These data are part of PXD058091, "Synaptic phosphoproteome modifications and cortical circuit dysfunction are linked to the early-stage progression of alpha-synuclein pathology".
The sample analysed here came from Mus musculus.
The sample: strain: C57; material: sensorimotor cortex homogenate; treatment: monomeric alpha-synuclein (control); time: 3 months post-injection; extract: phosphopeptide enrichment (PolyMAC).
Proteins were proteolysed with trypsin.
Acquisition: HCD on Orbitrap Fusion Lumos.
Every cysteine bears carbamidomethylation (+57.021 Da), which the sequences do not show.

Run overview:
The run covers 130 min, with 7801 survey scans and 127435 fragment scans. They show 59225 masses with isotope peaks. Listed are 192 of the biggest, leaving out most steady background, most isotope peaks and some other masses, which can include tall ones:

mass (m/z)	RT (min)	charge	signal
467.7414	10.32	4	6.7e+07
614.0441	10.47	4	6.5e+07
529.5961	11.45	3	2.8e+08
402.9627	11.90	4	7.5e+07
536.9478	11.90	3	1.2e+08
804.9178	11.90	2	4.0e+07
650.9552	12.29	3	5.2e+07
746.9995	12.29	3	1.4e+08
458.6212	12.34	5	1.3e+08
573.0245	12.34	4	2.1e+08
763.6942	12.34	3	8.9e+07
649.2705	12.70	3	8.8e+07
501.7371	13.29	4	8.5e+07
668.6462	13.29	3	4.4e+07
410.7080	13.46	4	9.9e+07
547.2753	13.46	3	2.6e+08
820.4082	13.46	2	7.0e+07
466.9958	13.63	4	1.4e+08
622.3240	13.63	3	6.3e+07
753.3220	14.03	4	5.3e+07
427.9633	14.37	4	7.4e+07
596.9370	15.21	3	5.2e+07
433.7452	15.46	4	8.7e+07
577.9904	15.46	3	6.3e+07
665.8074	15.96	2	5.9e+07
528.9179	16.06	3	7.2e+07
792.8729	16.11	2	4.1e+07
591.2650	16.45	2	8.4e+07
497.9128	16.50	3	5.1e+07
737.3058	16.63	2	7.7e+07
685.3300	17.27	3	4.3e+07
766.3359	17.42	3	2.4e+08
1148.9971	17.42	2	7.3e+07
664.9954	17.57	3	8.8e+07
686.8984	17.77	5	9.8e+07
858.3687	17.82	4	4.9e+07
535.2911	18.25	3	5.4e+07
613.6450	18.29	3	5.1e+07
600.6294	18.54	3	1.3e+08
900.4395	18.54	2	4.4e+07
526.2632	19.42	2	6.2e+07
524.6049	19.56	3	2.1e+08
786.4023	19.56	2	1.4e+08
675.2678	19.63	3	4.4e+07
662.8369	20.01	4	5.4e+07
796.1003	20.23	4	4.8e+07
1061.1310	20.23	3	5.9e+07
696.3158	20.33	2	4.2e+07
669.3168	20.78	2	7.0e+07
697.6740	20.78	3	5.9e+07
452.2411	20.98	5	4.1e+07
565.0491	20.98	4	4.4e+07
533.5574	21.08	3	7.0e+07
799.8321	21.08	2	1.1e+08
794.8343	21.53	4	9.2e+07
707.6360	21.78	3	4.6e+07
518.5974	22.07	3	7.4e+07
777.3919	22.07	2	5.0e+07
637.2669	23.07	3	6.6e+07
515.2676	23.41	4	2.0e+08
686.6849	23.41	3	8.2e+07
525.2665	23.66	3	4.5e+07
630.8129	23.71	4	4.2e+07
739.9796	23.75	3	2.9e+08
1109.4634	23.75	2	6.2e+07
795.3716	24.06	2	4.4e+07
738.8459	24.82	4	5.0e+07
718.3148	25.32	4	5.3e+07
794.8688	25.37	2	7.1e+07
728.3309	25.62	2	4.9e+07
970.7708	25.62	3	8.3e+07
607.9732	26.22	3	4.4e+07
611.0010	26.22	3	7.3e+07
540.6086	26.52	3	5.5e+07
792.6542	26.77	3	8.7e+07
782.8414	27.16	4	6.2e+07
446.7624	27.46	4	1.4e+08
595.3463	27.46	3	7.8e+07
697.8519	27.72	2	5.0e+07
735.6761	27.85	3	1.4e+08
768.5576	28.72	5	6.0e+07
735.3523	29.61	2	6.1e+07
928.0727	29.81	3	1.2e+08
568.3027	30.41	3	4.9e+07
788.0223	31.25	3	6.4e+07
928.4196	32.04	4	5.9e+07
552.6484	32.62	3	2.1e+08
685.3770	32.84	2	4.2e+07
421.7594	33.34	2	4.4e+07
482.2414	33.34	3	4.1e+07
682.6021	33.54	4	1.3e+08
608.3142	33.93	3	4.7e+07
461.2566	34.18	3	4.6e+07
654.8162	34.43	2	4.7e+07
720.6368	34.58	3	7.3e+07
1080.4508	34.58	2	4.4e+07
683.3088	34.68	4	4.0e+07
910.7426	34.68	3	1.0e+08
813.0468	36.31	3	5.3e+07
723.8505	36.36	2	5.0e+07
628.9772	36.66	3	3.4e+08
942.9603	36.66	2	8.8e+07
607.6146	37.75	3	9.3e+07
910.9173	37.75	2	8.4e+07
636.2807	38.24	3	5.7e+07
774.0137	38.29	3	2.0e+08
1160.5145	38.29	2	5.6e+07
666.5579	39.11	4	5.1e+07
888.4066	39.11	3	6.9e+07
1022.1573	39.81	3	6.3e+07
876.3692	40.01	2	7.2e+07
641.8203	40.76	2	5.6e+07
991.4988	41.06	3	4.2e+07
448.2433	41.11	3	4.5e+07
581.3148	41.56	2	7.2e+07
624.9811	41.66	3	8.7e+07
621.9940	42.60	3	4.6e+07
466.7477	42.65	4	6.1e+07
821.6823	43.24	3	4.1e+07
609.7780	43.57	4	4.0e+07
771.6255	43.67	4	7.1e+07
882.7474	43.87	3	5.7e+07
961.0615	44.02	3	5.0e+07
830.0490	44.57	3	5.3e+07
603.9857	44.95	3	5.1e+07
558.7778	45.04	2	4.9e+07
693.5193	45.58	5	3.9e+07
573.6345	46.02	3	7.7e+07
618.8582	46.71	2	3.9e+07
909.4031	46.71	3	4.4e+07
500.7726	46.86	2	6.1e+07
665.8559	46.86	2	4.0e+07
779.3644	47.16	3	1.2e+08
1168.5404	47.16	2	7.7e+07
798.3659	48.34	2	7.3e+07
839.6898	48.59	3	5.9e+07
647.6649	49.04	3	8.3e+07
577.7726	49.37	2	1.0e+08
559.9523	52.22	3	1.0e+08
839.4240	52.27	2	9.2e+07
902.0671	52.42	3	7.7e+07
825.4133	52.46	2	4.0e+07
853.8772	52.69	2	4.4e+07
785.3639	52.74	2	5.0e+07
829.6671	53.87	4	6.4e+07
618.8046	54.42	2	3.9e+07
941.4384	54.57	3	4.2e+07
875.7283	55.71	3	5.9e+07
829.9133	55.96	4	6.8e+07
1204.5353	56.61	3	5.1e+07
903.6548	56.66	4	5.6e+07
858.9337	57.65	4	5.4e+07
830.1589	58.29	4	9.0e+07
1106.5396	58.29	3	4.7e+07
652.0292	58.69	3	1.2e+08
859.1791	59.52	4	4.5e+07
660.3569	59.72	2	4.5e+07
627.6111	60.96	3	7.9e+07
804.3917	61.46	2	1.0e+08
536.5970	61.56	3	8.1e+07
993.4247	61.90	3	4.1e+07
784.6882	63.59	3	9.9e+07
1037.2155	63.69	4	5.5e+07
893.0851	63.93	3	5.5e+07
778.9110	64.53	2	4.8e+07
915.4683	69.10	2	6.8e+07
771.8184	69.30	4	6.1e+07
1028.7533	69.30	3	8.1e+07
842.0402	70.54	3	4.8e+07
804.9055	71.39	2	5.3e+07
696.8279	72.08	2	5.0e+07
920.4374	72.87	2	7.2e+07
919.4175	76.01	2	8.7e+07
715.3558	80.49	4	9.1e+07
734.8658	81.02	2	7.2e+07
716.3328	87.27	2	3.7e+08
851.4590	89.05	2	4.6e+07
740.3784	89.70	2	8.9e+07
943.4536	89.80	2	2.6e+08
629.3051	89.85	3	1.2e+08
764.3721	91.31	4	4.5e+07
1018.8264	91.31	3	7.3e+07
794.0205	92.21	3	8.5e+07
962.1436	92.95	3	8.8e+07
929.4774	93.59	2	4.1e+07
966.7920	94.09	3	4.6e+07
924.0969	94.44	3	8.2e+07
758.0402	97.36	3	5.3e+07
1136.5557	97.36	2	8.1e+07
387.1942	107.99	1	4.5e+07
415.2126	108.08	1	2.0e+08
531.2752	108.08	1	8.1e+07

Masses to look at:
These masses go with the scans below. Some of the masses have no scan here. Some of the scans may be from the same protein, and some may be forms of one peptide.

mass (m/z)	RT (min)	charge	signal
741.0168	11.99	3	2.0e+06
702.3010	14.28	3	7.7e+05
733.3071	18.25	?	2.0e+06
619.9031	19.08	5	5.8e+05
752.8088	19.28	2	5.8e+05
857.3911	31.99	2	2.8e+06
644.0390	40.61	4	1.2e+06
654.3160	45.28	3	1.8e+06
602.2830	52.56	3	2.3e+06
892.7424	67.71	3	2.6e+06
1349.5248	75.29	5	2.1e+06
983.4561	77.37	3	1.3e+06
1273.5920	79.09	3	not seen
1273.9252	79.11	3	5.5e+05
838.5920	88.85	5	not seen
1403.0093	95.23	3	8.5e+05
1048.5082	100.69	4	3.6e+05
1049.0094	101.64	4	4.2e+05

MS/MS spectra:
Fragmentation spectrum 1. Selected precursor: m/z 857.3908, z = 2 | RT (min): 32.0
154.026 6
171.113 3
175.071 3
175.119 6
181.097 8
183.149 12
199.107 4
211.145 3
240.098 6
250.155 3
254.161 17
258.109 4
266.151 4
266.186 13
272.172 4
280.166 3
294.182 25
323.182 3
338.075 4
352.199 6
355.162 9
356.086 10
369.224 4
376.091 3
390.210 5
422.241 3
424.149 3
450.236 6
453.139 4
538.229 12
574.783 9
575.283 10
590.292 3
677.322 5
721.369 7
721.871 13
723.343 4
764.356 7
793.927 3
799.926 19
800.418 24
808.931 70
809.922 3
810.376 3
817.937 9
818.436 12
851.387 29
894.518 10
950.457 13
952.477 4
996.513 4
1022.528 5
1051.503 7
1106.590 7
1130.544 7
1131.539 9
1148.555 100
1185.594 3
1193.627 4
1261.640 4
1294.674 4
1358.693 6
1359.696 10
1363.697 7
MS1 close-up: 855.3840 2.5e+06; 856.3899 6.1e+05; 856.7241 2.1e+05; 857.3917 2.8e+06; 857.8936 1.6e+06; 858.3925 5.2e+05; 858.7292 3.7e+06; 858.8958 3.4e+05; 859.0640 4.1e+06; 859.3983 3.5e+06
Best match: SST[+79.9663]PLPTVSSSAENTR
Match probability: 98%
Fragment ions:
175.119,y1
390.210,y3
590.292,y5
677.322,y6
764.356,y7
851.387,y8
950.457,y9
1051.503,y10
1148.555,y11
574.783,y11++
1261.640,y12
1358.693,y13
175.071,b2
356.086,b3
453.139,b4
1130.544,y11-H2O
1131.539,y11-NH3
721.369,y14-H3PO4++
258.109,b3-H3PO4
338.075,b3-H2O
355.162,b4-H3PO4
575.283,y11++ isotope
721.871,y14-H3PO4++ isotope

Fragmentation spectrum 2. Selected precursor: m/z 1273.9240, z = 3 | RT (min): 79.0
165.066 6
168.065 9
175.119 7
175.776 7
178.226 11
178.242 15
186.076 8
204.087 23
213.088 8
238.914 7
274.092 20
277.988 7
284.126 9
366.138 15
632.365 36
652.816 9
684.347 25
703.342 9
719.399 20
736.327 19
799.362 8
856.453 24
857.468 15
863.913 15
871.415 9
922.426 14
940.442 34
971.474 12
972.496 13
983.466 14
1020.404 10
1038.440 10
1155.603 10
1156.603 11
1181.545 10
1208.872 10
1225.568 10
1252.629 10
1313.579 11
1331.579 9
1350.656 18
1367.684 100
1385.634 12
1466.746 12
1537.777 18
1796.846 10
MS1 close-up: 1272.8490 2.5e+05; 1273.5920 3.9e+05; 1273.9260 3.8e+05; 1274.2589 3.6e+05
Best match: ELCSGPARS[+79.9663]PPVAMETASTGMAAVPDALDHSPSSTLK at M+1
Match probability: 85%
Alternatives: ELCS[+79.9663]GPARSPPVAMETASTGMAAVPDALDHSPSSTLK at M+1 (5%)
Fragment ions under the best match:
632.365,y6
719.399,y7
856.453,y8
971.474,y9
1155.603,y11
1367.684,y13
684.347,y13++
1466.746,y14
1537.777,y15
871.415,b8
1331.579,b12
1252.629,y12-H2O
1350.656,y13-NH3
940.442,b9-H3PO4
1020.404,b9-H2O
1313.579,b12-H2O
652.816,b13-H3PO4++
213.088,internal-PD
284.126,internal-PDA
1156.603,y11 isotope

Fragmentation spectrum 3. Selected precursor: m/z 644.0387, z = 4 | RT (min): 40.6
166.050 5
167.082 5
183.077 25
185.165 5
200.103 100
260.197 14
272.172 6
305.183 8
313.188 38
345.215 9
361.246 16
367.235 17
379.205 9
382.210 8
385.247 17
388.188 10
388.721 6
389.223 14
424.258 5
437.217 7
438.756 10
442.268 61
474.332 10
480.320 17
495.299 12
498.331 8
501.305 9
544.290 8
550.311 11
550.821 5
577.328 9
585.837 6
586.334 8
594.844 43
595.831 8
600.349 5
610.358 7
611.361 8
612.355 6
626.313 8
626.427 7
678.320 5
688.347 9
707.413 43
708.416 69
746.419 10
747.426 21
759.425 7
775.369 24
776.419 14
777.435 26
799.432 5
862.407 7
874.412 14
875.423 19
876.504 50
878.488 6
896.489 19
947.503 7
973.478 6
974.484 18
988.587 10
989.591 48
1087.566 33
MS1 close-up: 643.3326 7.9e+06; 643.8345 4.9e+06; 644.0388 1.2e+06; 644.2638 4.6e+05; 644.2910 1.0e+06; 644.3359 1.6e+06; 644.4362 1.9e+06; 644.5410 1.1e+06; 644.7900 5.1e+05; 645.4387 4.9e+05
Best match: DGSTRLS[+79.9663]LDDDGNHNPPSNPVTGK
Match probability: 40%
Alternatives: DGS[+79.9663]TRLSLDDDGNHNPPSNPVTGK (15%); DGST[+79.9663]RLSLDDDGNHNPPSNPVTGK (5%); something unlisted (40%)
Fragment ions under the best match:
305.183,y3
501.305,y5
799.432,y8
896.489,y9
878.488,y9-H2O

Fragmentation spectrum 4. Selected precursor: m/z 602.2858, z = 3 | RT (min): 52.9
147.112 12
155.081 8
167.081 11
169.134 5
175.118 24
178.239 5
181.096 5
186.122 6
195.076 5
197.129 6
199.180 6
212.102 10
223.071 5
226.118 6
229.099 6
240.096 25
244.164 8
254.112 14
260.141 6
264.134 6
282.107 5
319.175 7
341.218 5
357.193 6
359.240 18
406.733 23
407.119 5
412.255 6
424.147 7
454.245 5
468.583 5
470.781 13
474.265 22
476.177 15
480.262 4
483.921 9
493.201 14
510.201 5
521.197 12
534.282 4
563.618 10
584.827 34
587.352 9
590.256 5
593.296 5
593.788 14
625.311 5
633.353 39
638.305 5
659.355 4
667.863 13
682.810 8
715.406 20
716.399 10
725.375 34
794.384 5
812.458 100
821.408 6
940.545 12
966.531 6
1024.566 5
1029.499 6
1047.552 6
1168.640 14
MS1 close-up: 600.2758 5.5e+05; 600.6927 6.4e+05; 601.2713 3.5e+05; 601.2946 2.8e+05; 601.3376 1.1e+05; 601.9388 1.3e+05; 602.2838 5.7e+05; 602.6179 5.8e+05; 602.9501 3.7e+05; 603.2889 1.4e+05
Best match: EQDS[+79.9663]PPMKPGALDAIR
Match probability: 99%
Fragment ions:
175.118,y1
359.240,y3
474.265,y4
587.352,y5
715.406,y7
812.458,y8
406.733,y8++
940.545,y9
470.781,y9++
1168.640,y11
584.827,y11++
633.353,y12++
667.863,y13-H3PO4++
725.375,y14-H3PO4++
240.096,b2-H2O
155.081,internal-PG
226.118,internal-PGA
229.099,internal-PM
260.141,internal-MK
357.193,internal-PMK
454.245,internal-PPMK

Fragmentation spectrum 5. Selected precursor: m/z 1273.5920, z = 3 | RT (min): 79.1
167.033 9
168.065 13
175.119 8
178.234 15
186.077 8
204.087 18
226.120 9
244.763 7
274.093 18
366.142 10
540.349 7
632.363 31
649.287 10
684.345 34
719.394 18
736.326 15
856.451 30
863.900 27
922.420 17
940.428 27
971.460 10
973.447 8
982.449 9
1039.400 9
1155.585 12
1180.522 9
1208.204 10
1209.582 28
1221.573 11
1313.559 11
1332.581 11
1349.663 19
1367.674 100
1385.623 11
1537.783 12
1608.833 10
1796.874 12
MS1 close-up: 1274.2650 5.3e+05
Best match: ELCSGPARS[+79.9663]PPVAMETASTGMAAVPDALDHSPSSTLK
Match probability: 70%
Alternatives: ELCS[+79.9663]GPARSPPVAMETASTGMAAVPDALDHSPSSTLK (10%); something unlisted (20%)
Fragment ions under the best match:
632.363,y6
719.394,y7
856.451,y8
971.460,y9
1155.585,y11
1367.674,y13
684.345,y13++
1537.783,y15
1608.833,y16
1796.874,y18
1332.581,b26++
1349.663,y13-H2O
940.428,b9-H3PO4
1313.559,b12-H2O
226.120,internal-GPA

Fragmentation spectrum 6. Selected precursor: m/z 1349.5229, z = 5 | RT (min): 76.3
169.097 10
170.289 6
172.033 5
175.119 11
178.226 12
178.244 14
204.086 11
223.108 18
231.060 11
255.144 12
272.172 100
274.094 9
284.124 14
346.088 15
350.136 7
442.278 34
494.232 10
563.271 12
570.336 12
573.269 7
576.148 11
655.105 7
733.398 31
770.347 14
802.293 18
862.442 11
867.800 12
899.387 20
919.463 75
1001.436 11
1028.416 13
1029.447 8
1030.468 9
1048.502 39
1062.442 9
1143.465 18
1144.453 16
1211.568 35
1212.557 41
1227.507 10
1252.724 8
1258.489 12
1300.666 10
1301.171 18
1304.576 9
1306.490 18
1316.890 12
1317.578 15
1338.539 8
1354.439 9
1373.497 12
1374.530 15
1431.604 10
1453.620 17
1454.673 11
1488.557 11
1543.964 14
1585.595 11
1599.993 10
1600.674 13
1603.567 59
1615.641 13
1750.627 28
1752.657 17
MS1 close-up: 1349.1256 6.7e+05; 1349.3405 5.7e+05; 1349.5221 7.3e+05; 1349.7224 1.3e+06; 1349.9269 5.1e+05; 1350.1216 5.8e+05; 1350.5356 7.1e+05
Best match: none found

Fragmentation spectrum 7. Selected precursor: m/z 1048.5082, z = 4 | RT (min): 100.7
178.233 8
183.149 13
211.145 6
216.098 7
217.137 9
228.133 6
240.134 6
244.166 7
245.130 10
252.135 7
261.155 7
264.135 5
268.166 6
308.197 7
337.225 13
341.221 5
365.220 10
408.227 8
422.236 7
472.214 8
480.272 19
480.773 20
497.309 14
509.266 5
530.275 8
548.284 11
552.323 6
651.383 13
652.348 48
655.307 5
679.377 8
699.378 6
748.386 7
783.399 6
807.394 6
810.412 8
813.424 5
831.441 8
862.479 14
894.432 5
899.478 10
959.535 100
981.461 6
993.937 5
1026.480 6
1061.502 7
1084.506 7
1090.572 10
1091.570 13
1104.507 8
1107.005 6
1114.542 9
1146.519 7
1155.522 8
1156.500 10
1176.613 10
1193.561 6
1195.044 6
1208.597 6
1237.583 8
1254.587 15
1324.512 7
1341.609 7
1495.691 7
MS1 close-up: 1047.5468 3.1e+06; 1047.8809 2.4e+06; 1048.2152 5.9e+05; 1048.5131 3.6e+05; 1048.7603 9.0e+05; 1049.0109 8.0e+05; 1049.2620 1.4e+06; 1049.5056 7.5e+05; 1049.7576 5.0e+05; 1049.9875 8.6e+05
Best match: SQQQKPEEEAVSSSQS[+79.9663]PTATEIPGPLGSGLMPPLPFFNK
Match probability: 50%
Alternatives: SQQQKPEEEAVSSS[+79.9663]QSPTATEIPGPLGSGLMPPLPFFNK (10%); SQQQKPEEEAVSS[+79.9663]SQSPTATEIPGPLGSGLMPPLPFFNK (10%); SQQQKPEEEAVSSSQSPTATEIPGPLGS[+79.9663]GLMPPLPFFNK (5%); something unlisted (25%)
Fragment ions under the best match:
261.155,y2
408.227,y3
652.348,y5
862.479,y7
959.535,y8
480.272,y8++
1090.572,y9
216.098,b2
472.214,b4
1084.506,b9
1155.522,b10
1254.587,b11
1341.609,b12
1237.583,b11-NH3
183.149,internal-IP-CO
211.145,internal-IP
217.137,internal-LM-CO
245.130,internal-LM
252.135,internal-PGP
268.166,internal-IPG
308.197,internal-PPL
365.220,internal-IPGP
422.236,internal-PGPLG
480.773,y8++ isotope
1091.570,y9 isotope

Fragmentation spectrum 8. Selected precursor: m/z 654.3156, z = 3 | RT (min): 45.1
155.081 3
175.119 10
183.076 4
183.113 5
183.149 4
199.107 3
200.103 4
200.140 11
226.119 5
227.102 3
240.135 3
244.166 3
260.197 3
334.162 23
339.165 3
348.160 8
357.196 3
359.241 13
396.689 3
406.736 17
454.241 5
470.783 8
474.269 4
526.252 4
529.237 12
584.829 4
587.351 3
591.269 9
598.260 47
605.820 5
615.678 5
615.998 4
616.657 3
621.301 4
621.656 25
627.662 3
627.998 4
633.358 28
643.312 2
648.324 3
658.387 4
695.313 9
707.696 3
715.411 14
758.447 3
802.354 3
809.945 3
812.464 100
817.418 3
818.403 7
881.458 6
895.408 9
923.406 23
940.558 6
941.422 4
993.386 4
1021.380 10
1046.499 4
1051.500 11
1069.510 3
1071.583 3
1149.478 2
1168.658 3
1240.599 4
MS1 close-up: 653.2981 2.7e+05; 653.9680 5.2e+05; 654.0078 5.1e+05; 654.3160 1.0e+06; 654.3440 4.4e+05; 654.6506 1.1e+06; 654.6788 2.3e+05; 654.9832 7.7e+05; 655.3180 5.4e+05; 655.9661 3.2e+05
Relative to scan 4, the neutral mass is about 156.09 Da heavier. The peaks in common include that scan's y7, y8, y8++, y9, y9++, y11, y11++ and y12++.
Best match: REQDS[+79.9663]PPMKPGALDAIR
Match probability: 99%
Fragment ions:
175.119,y1
359.241,y3
474.269,y4
587.351,y5
658.387,y6
715.411,y7
812.464,y8
406.736,y8++
940.558,y9
470.783,y9++
1168.658,y11
584.829,y11++
633.358,y12++
529.237,b4
1021.380,b8
1149.478,b9
598.260,b5-H3PO4
695.313,b6-H3PO4
348.160,b6-H3PO4++
396.689,b7-H3PO4++
923.406,b8-H3PO4
1051.500,b9-H3PO4
526.252,b9-H3PO4++
993.386,a8
621.656,precursor-H3PO4+++
155.081,internal-PG
226.119,internal-PGA
357.196,internal-PMK

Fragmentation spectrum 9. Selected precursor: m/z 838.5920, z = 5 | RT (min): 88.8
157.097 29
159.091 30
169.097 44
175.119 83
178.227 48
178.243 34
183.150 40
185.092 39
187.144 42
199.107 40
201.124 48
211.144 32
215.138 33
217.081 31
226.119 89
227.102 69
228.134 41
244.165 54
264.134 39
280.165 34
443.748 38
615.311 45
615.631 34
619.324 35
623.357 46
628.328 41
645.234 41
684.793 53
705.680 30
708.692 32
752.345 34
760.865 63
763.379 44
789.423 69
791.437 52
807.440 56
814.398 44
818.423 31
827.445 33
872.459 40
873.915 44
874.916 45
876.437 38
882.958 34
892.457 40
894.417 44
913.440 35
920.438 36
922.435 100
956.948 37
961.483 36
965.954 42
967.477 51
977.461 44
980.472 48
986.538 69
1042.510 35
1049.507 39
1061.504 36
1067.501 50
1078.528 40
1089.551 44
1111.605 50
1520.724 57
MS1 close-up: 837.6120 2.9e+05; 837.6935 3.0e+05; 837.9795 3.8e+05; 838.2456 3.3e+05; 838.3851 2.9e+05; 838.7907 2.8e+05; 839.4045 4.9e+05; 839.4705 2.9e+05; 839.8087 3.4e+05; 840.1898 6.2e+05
Best match: APMPLLPSPPPPEPESS[+79.9663]EDPISPPEPQDLSSSICKEEK
Match probability: 15%
Alternatives: APMPLLPSPPPPEPES[+79.9663]SEDPISPPEPQDLSSSICKEEK (15%); APMPLLPS[+79.9663]PPPPEPESSEDPISPPEPQDLSSSICKEEK (15%); APMPLLPSPPPPEPESSEDPIS[+79.9663]PPEPQDLSSSICKEEK (10%); something unlisted (45%)
Fragment ions under the best match:
980.472,y8
1067.501,y9
1520.724,y13
760.865,y13++
873.915,y15++
922.435,y16++
965.954,y17++
169.097,b2
623.357,b6
807.440,b8
752.345,y13-NH3++
913.440,y16-H2O++
956.948,y17-H2O++
789.423,b8-H2O
615.311,internal-PPPPEP

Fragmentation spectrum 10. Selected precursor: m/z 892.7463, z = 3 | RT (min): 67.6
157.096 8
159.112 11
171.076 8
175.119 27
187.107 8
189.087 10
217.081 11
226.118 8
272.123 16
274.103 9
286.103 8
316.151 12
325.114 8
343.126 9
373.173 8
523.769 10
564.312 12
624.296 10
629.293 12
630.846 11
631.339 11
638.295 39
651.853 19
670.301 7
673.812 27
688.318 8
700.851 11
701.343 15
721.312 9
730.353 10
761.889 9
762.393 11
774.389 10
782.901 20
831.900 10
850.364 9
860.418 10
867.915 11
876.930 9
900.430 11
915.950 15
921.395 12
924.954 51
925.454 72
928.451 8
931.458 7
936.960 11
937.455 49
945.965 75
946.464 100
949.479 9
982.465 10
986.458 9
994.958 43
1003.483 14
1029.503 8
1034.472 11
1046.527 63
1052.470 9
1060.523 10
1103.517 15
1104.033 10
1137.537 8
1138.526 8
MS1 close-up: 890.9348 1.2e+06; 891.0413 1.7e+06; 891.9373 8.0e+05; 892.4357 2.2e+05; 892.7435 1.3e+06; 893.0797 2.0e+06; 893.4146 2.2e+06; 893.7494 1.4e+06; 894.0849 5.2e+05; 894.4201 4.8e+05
Best match: VGDTSLDPNDFDFTVTGRGSPS[+79.9663]RR
Match probability: 40%
Alternatives: VGDTSLDPNDFDFTVTGRGS[+79.9663]PSRR (25%); VGDTSLDPNDFDFT[+79.9663]VTGRGSPSRR (10%); VGDTSLDPNDFDFTVT[+79.9663]GRGSPSRR (10%)
Fragment ions under the best match:
175.119,y1
700.851,y12++
831.900,y14++
994.958,y17++
1052.470,y18++
157.096,b2
272.123,b3
373.173,b4
688.318,b7
721.312,y6-H2O
651.853,y12-H3PO4++
782.901,y14-H3PO4++
945.965,y17-H3PO4++
986.458,y17-NH3++
1003.483,y18-H3PO4++
1103.517,y20-H3PO4++
670.301,b7-H2O
274.103,internal-GDT
316.151,internal-SLD
946.464,y17-H3PO4++ isotope

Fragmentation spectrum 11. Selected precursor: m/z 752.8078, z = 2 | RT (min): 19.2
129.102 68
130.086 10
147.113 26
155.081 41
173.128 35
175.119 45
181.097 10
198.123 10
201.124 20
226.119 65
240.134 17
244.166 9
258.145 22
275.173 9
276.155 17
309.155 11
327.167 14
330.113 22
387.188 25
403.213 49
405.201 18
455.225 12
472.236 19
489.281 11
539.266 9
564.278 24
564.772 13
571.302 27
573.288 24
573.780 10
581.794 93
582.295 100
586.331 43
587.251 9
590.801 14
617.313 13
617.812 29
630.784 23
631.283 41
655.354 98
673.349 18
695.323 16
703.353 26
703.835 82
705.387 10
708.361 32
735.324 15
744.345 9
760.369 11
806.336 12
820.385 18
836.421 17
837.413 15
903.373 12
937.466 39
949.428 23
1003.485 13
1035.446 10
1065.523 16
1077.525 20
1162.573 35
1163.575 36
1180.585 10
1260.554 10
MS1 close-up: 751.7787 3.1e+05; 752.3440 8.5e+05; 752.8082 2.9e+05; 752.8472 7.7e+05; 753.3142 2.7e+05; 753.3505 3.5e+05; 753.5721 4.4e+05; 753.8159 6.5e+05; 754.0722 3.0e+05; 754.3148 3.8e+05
Best match: S[+79.9663]MEKENMAVEEK
Match probability: 90%
Fragment ions:
147.113,y1
276.155,y2
405.201,y3
820.385,y7
949.428,y8
1077.525,y9
539.266,y9++
129.102,y1-H2O
130.086,y1-NH3
258.145,y2-H2O
387.188,y3-H2O
330.113,b3-H3PO4
587.251,b5-H3PO4
903.373,b8-H3PO4

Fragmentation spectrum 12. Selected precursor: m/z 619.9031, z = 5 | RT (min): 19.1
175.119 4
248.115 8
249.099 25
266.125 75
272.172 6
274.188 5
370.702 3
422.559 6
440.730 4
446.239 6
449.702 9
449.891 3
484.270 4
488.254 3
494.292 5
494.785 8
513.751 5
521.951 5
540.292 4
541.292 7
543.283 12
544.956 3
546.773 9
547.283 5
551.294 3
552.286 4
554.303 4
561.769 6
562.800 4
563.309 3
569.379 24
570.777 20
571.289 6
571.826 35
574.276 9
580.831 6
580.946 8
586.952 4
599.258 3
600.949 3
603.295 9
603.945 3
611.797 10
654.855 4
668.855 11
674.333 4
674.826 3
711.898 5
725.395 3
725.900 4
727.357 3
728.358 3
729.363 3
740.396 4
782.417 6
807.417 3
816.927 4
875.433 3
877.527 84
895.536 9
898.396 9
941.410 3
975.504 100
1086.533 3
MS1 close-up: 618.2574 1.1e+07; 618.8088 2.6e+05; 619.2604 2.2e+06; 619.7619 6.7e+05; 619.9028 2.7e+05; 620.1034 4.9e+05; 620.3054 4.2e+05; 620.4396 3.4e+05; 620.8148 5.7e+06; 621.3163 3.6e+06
Best match: no confident match

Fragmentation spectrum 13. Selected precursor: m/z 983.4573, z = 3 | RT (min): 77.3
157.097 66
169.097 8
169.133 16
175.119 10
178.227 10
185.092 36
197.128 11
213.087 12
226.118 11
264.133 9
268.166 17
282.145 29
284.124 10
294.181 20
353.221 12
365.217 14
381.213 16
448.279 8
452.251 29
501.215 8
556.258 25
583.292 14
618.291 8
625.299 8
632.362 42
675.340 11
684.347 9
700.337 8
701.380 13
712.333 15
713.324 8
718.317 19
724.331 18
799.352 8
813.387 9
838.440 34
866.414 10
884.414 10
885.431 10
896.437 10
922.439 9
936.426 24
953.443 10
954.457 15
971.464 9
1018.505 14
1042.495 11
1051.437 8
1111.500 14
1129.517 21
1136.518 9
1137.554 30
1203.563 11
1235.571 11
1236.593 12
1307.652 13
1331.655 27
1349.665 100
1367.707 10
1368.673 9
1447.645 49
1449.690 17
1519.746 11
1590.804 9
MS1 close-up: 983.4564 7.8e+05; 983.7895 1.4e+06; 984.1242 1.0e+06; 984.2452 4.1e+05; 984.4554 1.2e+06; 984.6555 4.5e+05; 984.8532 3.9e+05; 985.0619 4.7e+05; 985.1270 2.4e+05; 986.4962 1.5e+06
Best match: SPPVAMETASTGMAAVPDALDHS[+79.9663]PSSTLK
Match probability: 98%
Fragment ions:
448.279,y4
632.362,y6
799.352,y7
936.426,y8
1051.437,y9
1235.571,y11
618.291,y11++
1447.645,y13
724.331,y13++
185.092,b2
282.145,b3
381.213,b4
452.251,b5
583.292,b6
712.333,b7
813.387,b8
884.414,b9
971.464,b10
1129.517,b12
701.380,y7-H3PO4
838.440,y8-H3PO4
1349.665,y13-H3PO4
675.340,y13-H3PO4++
1590.804,y16-H3PO4
264.133,b3-H2O
866.414,b9-H2O
953.443,b10-H2O
1111.500,b12-H2O
157.097,a2
353.221,a4
169.133,internal-PV-CO
197.128,internal-PV
213.087,internal-PD
268.166,internal-PVA
284.124,internal-PDA
294.181,internal-PPV
365.217,internal-PPVA
625.299,internal-PPVAME

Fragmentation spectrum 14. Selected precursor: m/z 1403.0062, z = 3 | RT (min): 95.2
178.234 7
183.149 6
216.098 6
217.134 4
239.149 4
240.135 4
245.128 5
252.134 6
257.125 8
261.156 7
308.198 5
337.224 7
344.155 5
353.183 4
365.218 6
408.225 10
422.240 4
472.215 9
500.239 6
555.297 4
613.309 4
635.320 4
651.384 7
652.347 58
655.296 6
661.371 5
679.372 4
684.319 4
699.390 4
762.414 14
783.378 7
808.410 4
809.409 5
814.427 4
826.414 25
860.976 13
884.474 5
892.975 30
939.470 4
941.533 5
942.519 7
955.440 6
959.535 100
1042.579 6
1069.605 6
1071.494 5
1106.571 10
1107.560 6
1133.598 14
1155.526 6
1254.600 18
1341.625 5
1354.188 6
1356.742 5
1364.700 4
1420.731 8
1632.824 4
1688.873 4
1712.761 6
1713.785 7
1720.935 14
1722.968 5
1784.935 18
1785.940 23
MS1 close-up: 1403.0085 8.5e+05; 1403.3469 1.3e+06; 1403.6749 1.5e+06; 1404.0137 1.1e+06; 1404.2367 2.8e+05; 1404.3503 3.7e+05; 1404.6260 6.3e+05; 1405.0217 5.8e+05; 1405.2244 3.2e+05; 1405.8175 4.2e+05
Best match: SQQQKPEEEAVSSSQS[+79.9663]PTATEIPGPLGSGLM[+15.9949]PPLPFFNK
Match probability: 60%
Alternatives: SQQQKPEEEAVSSS[+79.9663]QSPTATEIPGPLGSGLM[+15.9949]PPLPFFNK (10%); SQQQKPEEEAVSS[+79.9663]SQSPTATEIPGPLGSGLM[+15.9949]PPLPFFNK (10%); something unlisted (20%)
Fragment ions under the best match:
261.156,y2
408.225,y3
555.297,y4
652.347,y5
959.535,y8
1106.571,y9
1420.731,y13
1784.935,y17
892.975,y17++
216.098,b2
344.155,b3
472.215,b4
826.414,b7
955.440,b8
1155.526,b10
1254.600,b11
1341.625,b12
635.320,y5-NH3
942.519,y8-NH3
1042.579,y9-CH4SO
1720.935,y17-CH4SO
860.976,y17-CH4SO++
1712.761,b16-H3PO4
217.134,internal-PF-CO
245.128,internal-PF
252.134,internal-PGP
257.125,internal-QQ
308.198,internal-PPL
365.218,internal-IPGP
422.240,internal-PGPLG
500.239,internal-PTATE
655.296,internal-PEEEAV
699.390,internal-PPLPFF
1785.940,y17 isotope

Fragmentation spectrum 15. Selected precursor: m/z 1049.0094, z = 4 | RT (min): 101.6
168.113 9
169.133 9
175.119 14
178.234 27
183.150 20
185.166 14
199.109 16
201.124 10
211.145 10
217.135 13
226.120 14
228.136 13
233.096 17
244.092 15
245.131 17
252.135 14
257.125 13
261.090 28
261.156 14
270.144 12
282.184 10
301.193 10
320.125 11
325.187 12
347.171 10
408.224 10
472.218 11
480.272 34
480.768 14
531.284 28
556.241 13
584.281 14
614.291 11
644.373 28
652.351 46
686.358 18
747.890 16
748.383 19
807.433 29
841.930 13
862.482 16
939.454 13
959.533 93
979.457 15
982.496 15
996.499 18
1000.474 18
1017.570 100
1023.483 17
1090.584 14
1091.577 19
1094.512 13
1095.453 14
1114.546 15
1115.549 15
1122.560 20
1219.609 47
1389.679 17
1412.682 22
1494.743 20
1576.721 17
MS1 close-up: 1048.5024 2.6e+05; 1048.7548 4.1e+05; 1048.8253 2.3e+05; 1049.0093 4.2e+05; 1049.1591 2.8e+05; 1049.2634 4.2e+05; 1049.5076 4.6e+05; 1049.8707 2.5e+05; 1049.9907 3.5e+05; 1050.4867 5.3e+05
Best match: SQQQKPEEEAVSSSQS[+79.9663]PTATEIPGPLGSGLMPPLPFFNK at M+2
Match probability: 25%
Alternatives: SQQQKPEEEAVS[+79.9663]SSQSPTATEIPGPLGSGLMPPLPFFNK at M+2 (10%); SQQQKPEEEAVSS[+79.9663]SQSPTATEIPGPLGSGLMPPLPFFNK at M+2 (5%); SQQQKPEEEAVSSS[+79.9663]QSPTATEIPGPLGSGLMPPLPFFNK at M+2 (5%); something unlisted (55%)
Fragment ions under the best match:
261.156,y2
408.224,y3
652.351,y5
862.482,y7
959.533,y8
480.272,y8++
1090.584,y9
472.218,b4

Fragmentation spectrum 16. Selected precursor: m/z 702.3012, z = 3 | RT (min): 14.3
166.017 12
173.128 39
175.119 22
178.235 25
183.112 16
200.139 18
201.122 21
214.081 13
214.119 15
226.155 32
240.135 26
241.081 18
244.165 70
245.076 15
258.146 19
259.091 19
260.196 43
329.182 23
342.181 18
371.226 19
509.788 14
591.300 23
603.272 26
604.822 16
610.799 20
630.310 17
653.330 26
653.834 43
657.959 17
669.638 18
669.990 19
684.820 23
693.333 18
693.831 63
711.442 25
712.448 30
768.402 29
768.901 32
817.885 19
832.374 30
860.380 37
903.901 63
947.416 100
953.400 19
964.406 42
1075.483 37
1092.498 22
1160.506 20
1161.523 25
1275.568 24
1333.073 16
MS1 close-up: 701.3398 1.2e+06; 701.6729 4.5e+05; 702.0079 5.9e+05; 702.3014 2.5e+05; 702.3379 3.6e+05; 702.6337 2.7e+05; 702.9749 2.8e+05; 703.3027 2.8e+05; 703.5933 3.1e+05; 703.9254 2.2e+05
Best match: LSSGS[+79.9663]EEDKKEEDSDEIK
Match probability: 85%
Alternatives: LSS[+79.9663]GSEEDKKEEDSDEIK (5%)
Fragment ions under the best match:
260.196,y2
591.300,y5
964.406,y8
1092.498,y9
610.799,y10++
201.122,b2
371.226,y3-H2O
1075.483,y9-NH3
860.380,y15-H3PO4++
903.901,y16-H3PO4++
947.416,y17-H3PO4++
183.112,b2-H2O
173.128,a2
669.638,precursor-H3PO4+++

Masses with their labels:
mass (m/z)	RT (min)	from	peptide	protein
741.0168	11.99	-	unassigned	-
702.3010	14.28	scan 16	LSSGS[+79.9663]EEDKKEEDSDEIK (site uncertain)	Chordc1
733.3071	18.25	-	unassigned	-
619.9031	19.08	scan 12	unassigned	-
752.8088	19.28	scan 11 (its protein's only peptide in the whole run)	S[+79.9663]MEKENMAVEEK	Ccdc9 (rests on one peptide)
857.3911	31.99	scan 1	SST[+79.9663]PLPTVSSSAENTR	Tmpo
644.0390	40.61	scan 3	DGSTRLS[+79.9663]LDDDGNHNPPSNPVTGK (only a guess)	Bltp3b, if the peptide is right
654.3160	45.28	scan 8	REQDS[+79.9663]PPMKPGALDAIR	Rtn1
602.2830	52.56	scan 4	EQDS[+79.9663]PPMKPGALDAIR	Rtn1
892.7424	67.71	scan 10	VGDTSLDPNDFDFTVTGRGSPS[+79.9663]RR (site uncertain)	Mecp2
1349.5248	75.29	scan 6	unassigned	-
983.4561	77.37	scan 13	SPPVAMETASTGMAAVPDALDHS[+79.9663]PSSTLK	Rtn1
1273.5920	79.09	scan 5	ELCSGPARS[+79.9663]PPVAMETASTGMAAVPDALDHSPSSTLK (uncertain)	Rtn1, if the peptide is right
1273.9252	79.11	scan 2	ELCSGPARS[+79.9663]PPVAMETASTGMAAVPDALDHSPSSTLK at M+1 (site uncertain)	Rtn1
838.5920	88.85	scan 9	APMPLLPSPPPPEPESS[+79.9663]EDPISPPEPQDLSSSICKEEK (only a guess)	Mecp2, if the peptide is right
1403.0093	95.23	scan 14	SQQQKPEEEAVSSSQS[+79.9663]PTATEIPGPLGSGLM[+15.9949]PPLPFFNK (uncertain)	Rtn1, if the peptide is right
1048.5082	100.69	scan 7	SQQQKPEEEAVSSSQS[+79.9663]PTATEIPGPLGSGLMPPLPFFNK (only a guess)	Rtn1, if the peptide is right
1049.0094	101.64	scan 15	SQQQKPEEEAVSSSQS[+79.9663]PTATEIPGPLGSGLMPPLPFFNK at M+2 (only a guess)	Rtn1, if the peptide is right

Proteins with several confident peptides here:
- Scans 2, 4, 8 and 13: 4 peptides of Reticulon-1 (Rtn1, Q8K0T0). These scans cover residues 62-98 and 483-499 of its 780 residues. Scans 5, 7, 14 and 15 may belong here too.